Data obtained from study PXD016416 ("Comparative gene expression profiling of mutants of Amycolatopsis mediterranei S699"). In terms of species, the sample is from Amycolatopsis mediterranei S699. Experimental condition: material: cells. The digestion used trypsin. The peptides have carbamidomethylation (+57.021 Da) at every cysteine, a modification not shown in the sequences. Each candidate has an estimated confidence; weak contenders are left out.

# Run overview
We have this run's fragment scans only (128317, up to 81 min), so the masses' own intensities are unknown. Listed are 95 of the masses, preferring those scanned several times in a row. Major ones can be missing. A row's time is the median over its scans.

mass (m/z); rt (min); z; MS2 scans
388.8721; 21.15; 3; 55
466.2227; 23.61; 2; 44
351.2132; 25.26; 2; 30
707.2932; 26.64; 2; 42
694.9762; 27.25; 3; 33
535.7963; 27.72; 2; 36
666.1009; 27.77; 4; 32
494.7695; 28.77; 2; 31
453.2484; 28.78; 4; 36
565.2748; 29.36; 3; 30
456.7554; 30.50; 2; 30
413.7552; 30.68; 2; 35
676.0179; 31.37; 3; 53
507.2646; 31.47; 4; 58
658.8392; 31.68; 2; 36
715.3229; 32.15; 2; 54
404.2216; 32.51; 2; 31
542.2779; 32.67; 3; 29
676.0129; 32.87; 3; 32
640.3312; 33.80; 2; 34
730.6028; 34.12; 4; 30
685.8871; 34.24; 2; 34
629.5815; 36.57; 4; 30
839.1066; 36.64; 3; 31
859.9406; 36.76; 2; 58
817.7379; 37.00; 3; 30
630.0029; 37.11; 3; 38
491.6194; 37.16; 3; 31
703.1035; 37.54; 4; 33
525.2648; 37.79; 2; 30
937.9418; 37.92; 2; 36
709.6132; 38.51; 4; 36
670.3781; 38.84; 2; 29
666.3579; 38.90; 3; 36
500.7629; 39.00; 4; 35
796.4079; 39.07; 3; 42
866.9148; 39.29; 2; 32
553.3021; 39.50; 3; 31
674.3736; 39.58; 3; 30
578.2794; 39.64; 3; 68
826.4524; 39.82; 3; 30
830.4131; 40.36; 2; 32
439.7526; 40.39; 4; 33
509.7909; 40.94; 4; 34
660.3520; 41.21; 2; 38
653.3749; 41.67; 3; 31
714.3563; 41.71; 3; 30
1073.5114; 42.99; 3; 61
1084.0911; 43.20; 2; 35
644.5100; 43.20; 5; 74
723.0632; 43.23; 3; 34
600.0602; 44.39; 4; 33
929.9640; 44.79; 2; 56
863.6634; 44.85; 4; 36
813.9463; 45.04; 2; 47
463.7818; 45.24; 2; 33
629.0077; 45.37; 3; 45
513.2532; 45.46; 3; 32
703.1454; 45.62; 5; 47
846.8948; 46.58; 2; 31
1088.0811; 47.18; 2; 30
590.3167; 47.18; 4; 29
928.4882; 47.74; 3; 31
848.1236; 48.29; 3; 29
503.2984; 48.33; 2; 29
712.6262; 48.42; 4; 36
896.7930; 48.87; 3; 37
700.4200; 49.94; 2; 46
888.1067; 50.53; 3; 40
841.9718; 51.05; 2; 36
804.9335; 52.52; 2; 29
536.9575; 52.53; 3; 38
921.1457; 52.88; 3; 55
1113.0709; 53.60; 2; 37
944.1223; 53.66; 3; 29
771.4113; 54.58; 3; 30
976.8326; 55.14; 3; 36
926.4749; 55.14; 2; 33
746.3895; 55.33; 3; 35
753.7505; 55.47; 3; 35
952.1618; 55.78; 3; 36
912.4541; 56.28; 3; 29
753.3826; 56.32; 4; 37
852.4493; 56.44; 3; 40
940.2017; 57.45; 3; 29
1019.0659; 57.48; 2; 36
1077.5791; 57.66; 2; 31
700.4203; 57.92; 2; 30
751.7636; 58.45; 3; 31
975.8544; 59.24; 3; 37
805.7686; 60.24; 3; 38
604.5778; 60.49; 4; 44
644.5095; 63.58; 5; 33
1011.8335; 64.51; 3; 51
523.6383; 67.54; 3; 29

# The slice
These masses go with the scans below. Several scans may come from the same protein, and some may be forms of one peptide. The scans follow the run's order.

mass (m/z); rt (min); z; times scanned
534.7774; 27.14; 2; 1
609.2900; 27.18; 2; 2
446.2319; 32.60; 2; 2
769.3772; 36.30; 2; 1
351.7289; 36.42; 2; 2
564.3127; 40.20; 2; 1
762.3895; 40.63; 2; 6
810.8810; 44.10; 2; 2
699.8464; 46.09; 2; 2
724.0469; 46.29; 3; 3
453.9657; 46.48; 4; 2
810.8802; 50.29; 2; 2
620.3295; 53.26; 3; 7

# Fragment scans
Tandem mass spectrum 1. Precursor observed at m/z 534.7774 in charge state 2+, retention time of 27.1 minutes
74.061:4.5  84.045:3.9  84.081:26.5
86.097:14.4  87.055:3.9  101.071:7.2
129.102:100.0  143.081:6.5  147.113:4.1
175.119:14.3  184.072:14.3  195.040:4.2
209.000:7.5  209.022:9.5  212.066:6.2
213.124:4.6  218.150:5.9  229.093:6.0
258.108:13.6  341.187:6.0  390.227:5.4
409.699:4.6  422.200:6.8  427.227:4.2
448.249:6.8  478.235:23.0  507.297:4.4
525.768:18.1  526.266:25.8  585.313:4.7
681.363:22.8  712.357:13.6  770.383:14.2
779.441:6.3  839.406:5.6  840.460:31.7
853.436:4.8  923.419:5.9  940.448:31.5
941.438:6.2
Fragment matches: none
Best hit: no peptide assigned

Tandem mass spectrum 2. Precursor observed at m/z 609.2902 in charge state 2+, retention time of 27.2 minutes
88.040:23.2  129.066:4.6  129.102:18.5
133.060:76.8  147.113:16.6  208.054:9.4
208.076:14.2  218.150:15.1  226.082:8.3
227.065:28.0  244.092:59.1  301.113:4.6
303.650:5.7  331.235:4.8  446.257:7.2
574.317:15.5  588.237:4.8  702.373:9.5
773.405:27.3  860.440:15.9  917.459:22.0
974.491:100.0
Fragment matches:
88.04  a1
129.10  y1-18
147.11  y1
218.15  y2
226.08  b2-18
227.07  b2-17
244.09  b2
301.11  b3
331.24  y3
446.26  y4
574.32  y5
702.37  y6
773.41  y7
860.44  y8
917.46  y9
974.49  y10
Best hit: DQGGSAQQDLAK
Probability: 99%

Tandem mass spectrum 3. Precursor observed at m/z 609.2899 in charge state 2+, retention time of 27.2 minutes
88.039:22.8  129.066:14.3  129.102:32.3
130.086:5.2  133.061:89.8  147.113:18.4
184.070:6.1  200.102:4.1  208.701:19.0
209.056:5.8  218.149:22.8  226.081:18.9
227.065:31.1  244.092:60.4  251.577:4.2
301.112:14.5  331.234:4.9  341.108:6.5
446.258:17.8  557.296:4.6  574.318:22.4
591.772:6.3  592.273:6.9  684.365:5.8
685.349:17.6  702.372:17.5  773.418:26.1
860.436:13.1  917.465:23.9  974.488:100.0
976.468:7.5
Same precursor as scan 2 and at about the same time. Recurring here: scan 2's y3, y4, y5, y6, y7, y8, y9 and y10.
Fragment matches:
88.04  a1
129.10  y1-18
130.09  y1-17
147.11  y1
200.10  int AQ
218.15  y2
226.08  b2-18
227.07  b2-17
244.09  b2
301.11  b3
331.23  y3
341.11  b4-17
446.26  y4
557.30  y5-17
574.32  y5
684.37  y6-18
685.35  y6-17
702.37  y6
773.42  y7
860.44  y8
917.47  y9
974.49  y10
Best hit: DQGGSAQQDLAK
Probability: 99%

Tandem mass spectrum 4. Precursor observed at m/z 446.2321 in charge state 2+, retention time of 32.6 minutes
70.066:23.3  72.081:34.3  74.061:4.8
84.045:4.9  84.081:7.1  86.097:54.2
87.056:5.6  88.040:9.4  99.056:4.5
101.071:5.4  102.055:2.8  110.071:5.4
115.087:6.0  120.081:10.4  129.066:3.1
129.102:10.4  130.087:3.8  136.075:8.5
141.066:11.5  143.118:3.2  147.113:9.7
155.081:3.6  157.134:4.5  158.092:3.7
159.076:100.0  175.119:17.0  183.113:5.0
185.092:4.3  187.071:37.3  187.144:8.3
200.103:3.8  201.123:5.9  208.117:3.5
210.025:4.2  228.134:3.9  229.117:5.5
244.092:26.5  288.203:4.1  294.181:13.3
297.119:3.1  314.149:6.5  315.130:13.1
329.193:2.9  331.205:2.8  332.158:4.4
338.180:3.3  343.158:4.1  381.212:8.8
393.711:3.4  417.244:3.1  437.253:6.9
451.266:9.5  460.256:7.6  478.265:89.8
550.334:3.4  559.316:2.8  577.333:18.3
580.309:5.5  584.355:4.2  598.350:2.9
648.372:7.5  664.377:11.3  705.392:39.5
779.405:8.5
Fragment matches:
70.07  immonium P
72.08  immonium V
84.08  immonium K-17
88.04  a1
101.07  int AG-28
120.08  immonium F
129.07  int AG
129.10  y1-18
130.09  y1-17
147.11  y1
159.08  a2
185.09  int PS
187.07  b2
200.10  int AGA
228.13  int GAV
244.09  b3
294.18  y2
297.12  b4-18
314.15  int PSF-18
315.13  b4
332.16  int PSF
381.21  y3
460.26  y4-18
478.27  y4
577.33  y5
648.37  y6
705.39  y7
Best hit: DAGAVPSFK
Probability: 99%
Likely co-fragmented peptide: LDNVIYR (2+), giving y1 175.12, b2 229.12, y2 338.18, b3 343.16, y3 451.27, y4 550.33, y5 664.38, y6 779.41

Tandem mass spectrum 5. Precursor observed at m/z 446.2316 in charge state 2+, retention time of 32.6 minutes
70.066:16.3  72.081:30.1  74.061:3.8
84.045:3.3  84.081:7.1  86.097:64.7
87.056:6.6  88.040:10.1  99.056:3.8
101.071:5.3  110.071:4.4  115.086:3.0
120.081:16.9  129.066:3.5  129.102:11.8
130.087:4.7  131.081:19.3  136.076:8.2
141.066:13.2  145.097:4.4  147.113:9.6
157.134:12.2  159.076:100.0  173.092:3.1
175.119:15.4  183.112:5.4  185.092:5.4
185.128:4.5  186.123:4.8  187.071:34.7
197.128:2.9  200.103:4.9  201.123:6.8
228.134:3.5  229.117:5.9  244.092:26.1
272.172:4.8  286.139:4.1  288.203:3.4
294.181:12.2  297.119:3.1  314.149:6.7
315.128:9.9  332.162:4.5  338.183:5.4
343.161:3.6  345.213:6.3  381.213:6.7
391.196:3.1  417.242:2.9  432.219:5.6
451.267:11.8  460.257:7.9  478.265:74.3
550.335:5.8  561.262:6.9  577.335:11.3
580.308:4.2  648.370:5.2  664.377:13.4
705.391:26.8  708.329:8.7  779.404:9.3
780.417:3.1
The same precursor as scan 4 and at about the same time. Recurring here: scan 4's b4, y1, y2, y3, y4, y5, y6 and y7.
Fragment matches:
70.07  immonium P
72.08  immonium V
84.08  immonium K-17
88.04  a1
101.07  int AG-28
120.08  immonium F
129.07  int AG
129.10  y1-18
130.09  y1-17
147.11  y1
159.08  a2
185.09  int PS
187.07  b2
197.13  int VP
200.10  int AGA
228.13  int GAV
244.09  b3
294.18  y2
297.12  b4-18
314.15  int PSF-18
315.13  b4
332.16  int PSF
381.21  y3
460.26  y4-18
478.27  y4
577.34  y5
648.37  y6
705.39  y7
Best hit: DAGAVPSFK
Probability: 99%
Likely co-fragmented peptide: LDNVIYR (2+), giving y1 175.12, b2 229.12, y2 338.18, b3 343.16, y3 451.27, y4 550.34, y5 664.38, y6 779.40

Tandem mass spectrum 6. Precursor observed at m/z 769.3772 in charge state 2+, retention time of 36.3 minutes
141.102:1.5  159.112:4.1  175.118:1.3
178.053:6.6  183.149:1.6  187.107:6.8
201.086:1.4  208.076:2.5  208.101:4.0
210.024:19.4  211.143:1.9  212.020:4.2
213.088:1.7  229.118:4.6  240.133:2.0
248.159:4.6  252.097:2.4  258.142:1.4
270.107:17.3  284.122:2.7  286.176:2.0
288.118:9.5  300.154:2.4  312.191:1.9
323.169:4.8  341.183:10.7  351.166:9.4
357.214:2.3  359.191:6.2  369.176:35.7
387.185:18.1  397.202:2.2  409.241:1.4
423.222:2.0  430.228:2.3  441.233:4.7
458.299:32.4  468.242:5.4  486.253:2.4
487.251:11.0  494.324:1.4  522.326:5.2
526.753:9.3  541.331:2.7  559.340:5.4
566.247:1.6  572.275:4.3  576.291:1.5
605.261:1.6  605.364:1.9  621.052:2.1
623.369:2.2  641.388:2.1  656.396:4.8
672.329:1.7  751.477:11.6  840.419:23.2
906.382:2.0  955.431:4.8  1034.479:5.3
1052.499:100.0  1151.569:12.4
Fragment matches:
159.11  int SV-28
187.11  int SV
201.09  b2
213.09  int PD
258.14  y2-18
270.11  b3-18
284.12  int PDA
286.18  int SVV
288.12  b3
357.21  int ASVV
359.19  a4
369.18  b4-18
387.19  b4
430.23  y4
468.24  b5-18
486.25  b5
487.25  y5
526.75  y11^2
576.29  y12^2
672.33  y7
840.42  y9
1034.48  b11-17
1052.50  y11
1151.57  y12
Best hit: EASVVPDAPGQGPGEK
Probability: 99%

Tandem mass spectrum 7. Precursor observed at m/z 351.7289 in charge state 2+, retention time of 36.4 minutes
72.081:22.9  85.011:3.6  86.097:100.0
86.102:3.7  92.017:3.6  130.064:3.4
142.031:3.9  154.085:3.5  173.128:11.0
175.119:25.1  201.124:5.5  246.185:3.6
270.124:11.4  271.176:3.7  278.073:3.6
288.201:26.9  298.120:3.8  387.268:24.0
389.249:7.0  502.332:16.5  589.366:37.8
Fragment matches:
86.10  immonium L/I
173.13  a2
201.12  b2
389.25  y4
502.33  y5
589.37  y6
Best hit: ISLGKGK
Probability: 90%

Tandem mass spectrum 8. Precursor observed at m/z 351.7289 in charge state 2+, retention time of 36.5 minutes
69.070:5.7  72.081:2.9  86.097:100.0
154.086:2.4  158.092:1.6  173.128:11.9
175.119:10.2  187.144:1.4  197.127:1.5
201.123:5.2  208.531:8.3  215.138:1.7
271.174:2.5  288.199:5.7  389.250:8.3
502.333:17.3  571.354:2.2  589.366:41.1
The same precursor as scan 7 and at about the same time. The peaks in common include that scan's b2, y4, y5 and y6.
Fragment matches:
86.10  immonium L/I
173.13  a2
201.12  b2
389.25  y4
502.33  y5
571.35  y6-18
589.37  y6
Best hit: ISLGKGK
Probability: 90%

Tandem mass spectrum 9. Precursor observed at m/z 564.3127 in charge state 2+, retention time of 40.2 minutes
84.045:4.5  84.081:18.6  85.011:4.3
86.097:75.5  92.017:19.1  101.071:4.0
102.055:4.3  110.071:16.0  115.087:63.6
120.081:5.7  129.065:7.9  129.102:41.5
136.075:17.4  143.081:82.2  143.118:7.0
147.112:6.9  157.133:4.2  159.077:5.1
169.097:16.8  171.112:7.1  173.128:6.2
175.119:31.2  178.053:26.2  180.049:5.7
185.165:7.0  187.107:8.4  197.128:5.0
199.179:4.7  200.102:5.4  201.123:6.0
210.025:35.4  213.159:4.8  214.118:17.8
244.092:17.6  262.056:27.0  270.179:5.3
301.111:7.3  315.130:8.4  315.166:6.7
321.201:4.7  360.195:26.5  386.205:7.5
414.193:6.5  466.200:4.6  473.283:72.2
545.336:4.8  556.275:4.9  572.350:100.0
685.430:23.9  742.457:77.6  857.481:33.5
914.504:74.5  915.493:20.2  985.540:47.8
Fragment matches:
86.10  immonium L/I
101.07  int AG-28
115.09  a2
129.07  int AG
143.08  b2
143.12  int GL-28
171.11  int GL
175.12  y1
185.17  int LV-28
200.10  int AAG
213.16  int LV
214.12  b3
244.09  int AGD
270.18  int GLV
301.11  int AGDG
315.13  int AAGD
360.20  y3
473.28  y4
556.28  b7
572.35  y5
685.43  y6
742.46  y7
857.48  y8
914.50  y9
985.54  y10
Best hit: AAAGDGLVINAR
Probability: 99%

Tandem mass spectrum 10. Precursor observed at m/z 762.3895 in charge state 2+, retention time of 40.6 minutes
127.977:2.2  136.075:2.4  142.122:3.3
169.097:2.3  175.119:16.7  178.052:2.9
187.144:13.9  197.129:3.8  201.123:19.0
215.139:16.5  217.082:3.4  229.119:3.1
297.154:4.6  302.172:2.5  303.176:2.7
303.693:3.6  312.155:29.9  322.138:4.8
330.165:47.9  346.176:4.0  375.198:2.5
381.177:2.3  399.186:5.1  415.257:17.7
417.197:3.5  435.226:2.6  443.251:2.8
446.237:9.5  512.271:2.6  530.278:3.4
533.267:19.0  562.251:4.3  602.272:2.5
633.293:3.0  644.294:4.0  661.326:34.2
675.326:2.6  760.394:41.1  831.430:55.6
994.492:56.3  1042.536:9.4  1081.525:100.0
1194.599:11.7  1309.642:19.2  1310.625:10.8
Fragment matches:
136.08  immonium Y
175.12  y1
187.14  a2
197.13  b2-18
201.12  int IS
215.14  b2
217.08  int TD
229.12  int DI
302.17  a3
312.16  b3-18
322.14  int SYA
330.17  b3
375.20  y3
415.26  a4
417.20  int TDIS
435.23  int ISYA
443.25  b4
446.24  y4
512.27  b5-18
530.28  b5
533.27  y5
644.29  y6-17
661.33  y6
760.39  y7
831.43  y8
994.49  y9
1081.53  y10
1194.60  y11
1309.64  y12
Best hit: LTDISYAVQSAAER
Probability: 99%

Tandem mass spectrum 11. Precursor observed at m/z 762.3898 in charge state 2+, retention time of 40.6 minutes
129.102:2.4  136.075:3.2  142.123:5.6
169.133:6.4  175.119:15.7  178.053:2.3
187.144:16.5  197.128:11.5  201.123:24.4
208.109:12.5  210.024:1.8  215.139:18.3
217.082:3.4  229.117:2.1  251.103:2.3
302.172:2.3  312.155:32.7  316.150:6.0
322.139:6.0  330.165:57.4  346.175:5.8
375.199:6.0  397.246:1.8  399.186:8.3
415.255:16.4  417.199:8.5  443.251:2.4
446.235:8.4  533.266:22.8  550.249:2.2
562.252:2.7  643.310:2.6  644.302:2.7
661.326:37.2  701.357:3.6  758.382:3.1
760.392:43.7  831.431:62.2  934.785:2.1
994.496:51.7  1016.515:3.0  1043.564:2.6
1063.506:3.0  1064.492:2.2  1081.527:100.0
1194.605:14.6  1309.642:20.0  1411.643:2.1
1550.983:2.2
The same precursor as scan 10 and at about the same time. Recurring here: that scan's y5, y6, y7, y8, y9, y10, y11 and y12.
Fragment matches:
136.08  immonium Y
175.12  y1
187.14  a2
197.13  b2-18
201.12  int IS
215.14  b2
217.08  int TD
229.12  int DI
251.10  int SY
302.17  a3
312.16  b3-18
316.15  int DIS
322.14  int SYA
330.17  b3
375.20  y3
415.26  a4
417.20  int TDIS
443.25  b4
446.24  y4
533.27  y5
643.31  y6-18
644.30  y6-17
661.33  y6
760.39  y7
831.43  y8
994.50  y9
1063.51  y10-18
1064.49  y10-17
1081.53  y10
1194.61  y11
1309.64  y12
Best hit: LTDISYAVQSAAER
Probability: 99%

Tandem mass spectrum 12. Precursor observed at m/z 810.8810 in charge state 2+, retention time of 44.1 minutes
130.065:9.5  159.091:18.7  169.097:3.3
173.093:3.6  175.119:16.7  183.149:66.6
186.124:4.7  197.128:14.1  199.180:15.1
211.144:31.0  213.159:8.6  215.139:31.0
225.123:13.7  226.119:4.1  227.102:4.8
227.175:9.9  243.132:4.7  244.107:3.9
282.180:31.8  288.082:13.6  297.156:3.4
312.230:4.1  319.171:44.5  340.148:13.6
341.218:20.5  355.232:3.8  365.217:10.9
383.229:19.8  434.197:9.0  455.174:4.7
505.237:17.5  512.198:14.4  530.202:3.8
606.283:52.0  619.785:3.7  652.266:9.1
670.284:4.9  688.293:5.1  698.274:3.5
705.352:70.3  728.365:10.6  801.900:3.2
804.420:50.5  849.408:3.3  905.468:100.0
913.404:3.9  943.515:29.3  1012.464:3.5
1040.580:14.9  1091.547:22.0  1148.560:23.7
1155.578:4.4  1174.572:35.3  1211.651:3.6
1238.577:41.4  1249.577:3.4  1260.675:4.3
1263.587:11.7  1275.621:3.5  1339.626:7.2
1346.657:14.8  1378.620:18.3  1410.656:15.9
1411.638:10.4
Fragment matches:
159.09  immonium W
173.09  int TA
175.12  y1
215.14  a2
225.12  b2-18
243.13  b2
244.11  int GW
288.08  int DDG
319.17  y3
340.15  b3-18
434.20  y4
455.17  b4-18
505.24  y5
512.20  b5-18
530.20  b5
606.28  y6
698.27  b6-18
705.35  y7
804.42  y8
905.47  y9
1091.55  y10
1148.56  y11
1263.59  y12
1378.62  y13
Best hit: ELDDGWTVVTADGSR
Probability: 99%
Likely co-fragmented peptide: PIATPEVYAEM(ox)LDR (2+), giving b2 211.14, b3 282.18, b4 383.23, y7 913.40, y10 1238.58, y12 1410.66

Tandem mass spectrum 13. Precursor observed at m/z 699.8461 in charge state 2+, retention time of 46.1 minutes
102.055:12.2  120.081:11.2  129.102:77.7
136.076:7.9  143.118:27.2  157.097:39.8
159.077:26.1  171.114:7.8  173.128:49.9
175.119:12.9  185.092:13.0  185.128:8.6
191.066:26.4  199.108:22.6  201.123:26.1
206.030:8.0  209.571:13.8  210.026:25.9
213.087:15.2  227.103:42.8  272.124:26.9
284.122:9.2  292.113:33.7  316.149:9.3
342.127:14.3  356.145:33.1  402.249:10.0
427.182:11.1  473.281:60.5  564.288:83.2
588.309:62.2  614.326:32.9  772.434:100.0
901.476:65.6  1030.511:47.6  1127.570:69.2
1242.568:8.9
Fragment matches:
102.06  immonium E
129.10  a2
143.12  int VA-28
157.10  b2
171.11  int VA
175.12  y1
185.09  int DP-28
185.13  int AL
199.11  int PE-28
213.09  int DP
227.10  int PE
272.12  b3
342.13  int DPE
356.15  int PEE
402.25  y4
427.18  int PEEA
473.28  y5
564.29  y11^2
588.31  y6
772.43  y8
901.48  y9
1030.51  y10
1127.57  y11
Best hit: GVDPEEALDAGVAR
Probability: 99%

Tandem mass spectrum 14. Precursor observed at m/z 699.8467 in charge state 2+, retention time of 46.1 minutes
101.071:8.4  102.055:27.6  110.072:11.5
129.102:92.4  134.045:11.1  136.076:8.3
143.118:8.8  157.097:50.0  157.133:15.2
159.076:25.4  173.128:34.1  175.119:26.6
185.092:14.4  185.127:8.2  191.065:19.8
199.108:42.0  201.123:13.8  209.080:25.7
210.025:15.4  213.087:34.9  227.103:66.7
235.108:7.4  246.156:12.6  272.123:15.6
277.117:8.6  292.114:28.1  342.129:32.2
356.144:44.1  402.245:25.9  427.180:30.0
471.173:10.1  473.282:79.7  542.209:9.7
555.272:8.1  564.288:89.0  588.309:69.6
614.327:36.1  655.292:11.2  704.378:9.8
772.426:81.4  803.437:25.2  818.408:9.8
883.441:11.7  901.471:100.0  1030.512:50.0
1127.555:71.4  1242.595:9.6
Same precursor as scan 13 and at about the same time. Recurring here: that scan's y1, y4, y5, y6, y8, y9, y10 and y11^2.
Fragment matches:
102.06  immonium E
129.10  a2
157.10  b2
157.13  int AL-28
175.12  y1
185.09  int DP-28
185.13  int AL
199.11  int PE-28
213.09  int DP
227.10  int PE
246.16  y2
272.12  b3
342.13  int DPE
356.14  int PEE
402.25  y4
427.18  int PEEA
471.17  int DPEE
473.28  y5
564.29  y11^2
588.31  y6
655.29  int PEEALD
772.43  y8
901.47  y9
1030.51  y10
1242.60  y12
Best hit: GVDPEEALDAGVAR
Probability: 99%

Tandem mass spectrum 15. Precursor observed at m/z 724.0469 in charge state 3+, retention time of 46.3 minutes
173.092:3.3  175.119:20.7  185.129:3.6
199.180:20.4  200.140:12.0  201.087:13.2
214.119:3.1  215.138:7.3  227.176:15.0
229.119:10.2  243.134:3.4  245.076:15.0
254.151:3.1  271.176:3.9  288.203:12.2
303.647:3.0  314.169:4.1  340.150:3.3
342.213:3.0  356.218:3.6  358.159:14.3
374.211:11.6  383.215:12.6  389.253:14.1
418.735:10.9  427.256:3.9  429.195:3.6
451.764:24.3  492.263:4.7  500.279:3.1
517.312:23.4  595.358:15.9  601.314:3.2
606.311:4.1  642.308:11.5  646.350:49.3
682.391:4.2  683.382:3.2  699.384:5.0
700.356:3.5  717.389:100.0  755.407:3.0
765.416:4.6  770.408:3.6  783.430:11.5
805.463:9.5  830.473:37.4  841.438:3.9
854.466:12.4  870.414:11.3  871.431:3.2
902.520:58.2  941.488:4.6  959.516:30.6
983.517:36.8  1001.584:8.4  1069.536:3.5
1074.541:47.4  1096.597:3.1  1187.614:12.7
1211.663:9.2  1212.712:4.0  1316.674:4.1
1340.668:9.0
Fragment matches:
173.09  int TA
175.12  y1
185.13  int LA
200.14  int AK
201.09  int AE
214.12  b3
215.14  int TI
229.12  int LD
243.13  int EL
245.08  int DE
254.15  int PGV
271.18  y2-17
288.20  y2
314.17  int AEL
340.15  int ELD-18
342.21  b4
358.16  int ELD
383.22  b9-18^2
389.25  y3
418.74  b10-18^2
429.20  int AELD
492.26  b11^2
500.28  y4-17
517.31  y4
595.36  b7
606.31  b13^2
646.35  y5
682.39  b8
699.38  y6-18
700.36  y6-17
717.39  y6
765.42  b9-18
783.43  b9
830.47  y7
854.47  b10
941.49  y8-18
959.52  y8
983.52  b11
1074.54  y9
1096.60  b12
1187.61  y10
1316.67  y11
1340.67  b14
Best hit: AAAKPGVSTAELDELAEQTIR
Probability: 99%
Likely co-fragmented peptide: IIEAVETDSPIVPPLSHVPR (3+), giving b2 227.18, b3 356.22, b4 427.26, y7 805.46, y8 902.52, y9 1001.58

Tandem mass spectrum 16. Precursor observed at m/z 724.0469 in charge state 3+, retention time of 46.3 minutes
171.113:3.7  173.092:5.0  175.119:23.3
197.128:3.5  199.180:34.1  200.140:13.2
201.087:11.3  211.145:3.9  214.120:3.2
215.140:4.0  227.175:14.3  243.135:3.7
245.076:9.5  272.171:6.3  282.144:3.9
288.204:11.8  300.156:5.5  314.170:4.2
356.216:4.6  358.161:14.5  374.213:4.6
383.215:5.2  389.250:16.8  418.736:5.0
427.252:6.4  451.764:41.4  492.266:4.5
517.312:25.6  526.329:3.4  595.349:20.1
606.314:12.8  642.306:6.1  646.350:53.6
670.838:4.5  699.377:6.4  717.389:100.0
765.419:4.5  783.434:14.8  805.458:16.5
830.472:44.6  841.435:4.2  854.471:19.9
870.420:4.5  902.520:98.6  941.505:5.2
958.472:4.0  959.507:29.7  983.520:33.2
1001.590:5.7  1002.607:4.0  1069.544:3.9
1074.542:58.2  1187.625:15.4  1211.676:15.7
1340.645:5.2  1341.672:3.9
Same precursor as scan 15 and at about the same time. Recurring here: scan 15's y3, y4, y5, y6, y7, y8, y9 and y10.
Fragment matches:
173.09  int TA
175.12  y1
197.13  int TI-18
200.14  int AK
201.09  int AE
214.12  b3
215.14  int TI
243.14  int EL
245.08  int DE
288.20  y2
314.17  int AEL
358.16  int ELD
383.22  b9-18^2
389.25  y3
418.74  b10-18^2
492.27  b11^2
517.31  y4
595.35  b7
606.31  b13^2
646.35  y5
670.84  b14^2
699.38  y6-18
717.39  y6
765.42  b9-18
783.43  b9
830.47  y7
854.47  b10
941.51  y8-18
959.51  y8
983.52  b11
1074.54  y9
1187.63  y10
Best hit: AAAKPGVSTAELDELAEQTIR
Probability: 99%
Likely co-fragmented peptide: IIEAVETDSPIVPPLSHVPR (3+), giving b2 227.18, y2 272.17, b3 356.22, b4 427.25, y8 902.52, b9 958.47, y9 1001.59

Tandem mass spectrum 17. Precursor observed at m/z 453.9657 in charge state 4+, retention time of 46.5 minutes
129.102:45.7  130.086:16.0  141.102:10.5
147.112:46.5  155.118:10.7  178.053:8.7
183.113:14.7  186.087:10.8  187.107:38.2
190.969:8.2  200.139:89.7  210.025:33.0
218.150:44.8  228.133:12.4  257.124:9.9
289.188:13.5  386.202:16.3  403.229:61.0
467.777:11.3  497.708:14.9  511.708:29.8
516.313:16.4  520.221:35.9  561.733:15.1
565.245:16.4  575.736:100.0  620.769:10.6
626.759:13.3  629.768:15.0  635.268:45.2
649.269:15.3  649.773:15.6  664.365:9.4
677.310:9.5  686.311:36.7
Fragment matches: none
Best hit: none found

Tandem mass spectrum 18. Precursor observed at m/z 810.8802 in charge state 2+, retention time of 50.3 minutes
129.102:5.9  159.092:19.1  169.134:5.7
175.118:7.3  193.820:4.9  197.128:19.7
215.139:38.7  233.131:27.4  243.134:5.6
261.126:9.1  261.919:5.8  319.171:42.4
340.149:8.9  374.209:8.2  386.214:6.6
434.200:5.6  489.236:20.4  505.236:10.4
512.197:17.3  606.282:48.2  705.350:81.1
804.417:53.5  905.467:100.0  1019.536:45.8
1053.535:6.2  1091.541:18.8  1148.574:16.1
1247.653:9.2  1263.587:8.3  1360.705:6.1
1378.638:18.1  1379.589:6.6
Same precursor as scan 12, but 6 min later. The peaks in common include that scan's y5, y6, y7, y8, y9, y10, y11 and y12.
Fragment matches:
159.09  immonium W
175.12  y1
215.14  a2
243.13  b2
319.17  y3
340.15  b3-18
434.20  y4
505.24  y5
512.20  b5-18
606.28  y6
705.35  y7
804.42  y8
905.47  y9
1091.54  y10
1148.57  y11
1263.59  y12
Best hit: ELDDGWTVVTADGSR
Probability: 99%

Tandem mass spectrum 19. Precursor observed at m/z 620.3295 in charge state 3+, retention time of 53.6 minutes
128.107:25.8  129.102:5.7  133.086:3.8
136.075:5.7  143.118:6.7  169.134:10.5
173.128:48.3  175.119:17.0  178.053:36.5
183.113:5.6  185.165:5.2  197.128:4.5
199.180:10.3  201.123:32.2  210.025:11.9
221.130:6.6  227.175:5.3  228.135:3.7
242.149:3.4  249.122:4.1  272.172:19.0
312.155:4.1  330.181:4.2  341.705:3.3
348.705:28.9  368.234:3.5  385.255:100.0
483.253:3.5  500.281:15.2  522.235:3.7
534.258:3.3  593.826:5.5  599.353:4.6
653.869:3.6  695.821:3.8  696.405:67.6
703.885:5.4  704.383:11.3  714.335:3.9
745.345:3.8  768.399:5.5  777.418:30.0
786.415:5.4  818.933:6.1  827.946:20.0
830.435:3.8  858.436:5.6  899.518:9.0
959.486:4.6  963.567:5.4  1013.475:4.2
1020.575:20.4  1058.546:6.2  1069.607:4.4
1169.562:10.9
Fragment matches: none
Best hit: none found

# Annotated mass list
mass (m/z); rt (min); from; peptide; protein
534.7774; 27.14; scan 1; unassigned; -
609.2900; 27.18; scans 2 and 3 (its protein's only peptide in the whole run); DQGGSAQQDLAK; MarR family transcriptional regulator (A0A9R0UB94) (rests on one peptide)
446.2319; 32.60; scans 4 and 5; DAGAVPSFK; map
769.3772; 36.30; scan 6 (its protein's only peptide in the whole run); EASVVPDAPGQGPGEK; Recombinase RecA (A0A9R0P1M6) (rests on one peptide)
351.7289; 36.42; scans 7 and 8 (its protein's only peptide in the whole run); ISLGKGK; histidine kinase (A0A9R0P6X1) (rests on one peptide)
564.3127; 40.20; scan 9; AAAGDGLVINAR; Carboxyvinyl-carboxyphosphonate phosphorylmutase (A0A9R0NSY7)
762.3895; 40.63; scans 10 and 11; LTDISYAVQSAAER; map
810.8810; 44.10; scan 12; ELDDGWTVVTADGSR; map
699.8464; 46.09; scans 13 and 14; GVDPEEALDAGVAR; Carboxyvinyl-carboxyphosphonate phosphorylmutase (A0A9R0NSY7)
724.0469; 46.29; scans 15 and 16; AAAKPGVSTAELDELAEQTIR; map
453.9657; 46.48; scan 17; unassigned; -
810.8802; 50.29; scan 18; ELDDGWTVVTADGSR; map
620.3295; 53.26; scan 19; unassigned; -

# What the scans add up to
- Scans 4, 5, 10, 11, 12, 15, 16 and 18: 4 peptides of Methionine aminopeptidase (map, A0A9R0U650). These scans cover residues 29-58, 144-157 and 220-234 of its 258 residues.
- Scans 9, 13 and 14: 2 peptides of Carboxyvinyl-carboxyphosphonate phosphorylmutase (RAM_08040, A0A9R0NSY7). These scans cover residues 131-142 and 148-161 of its 245 residues.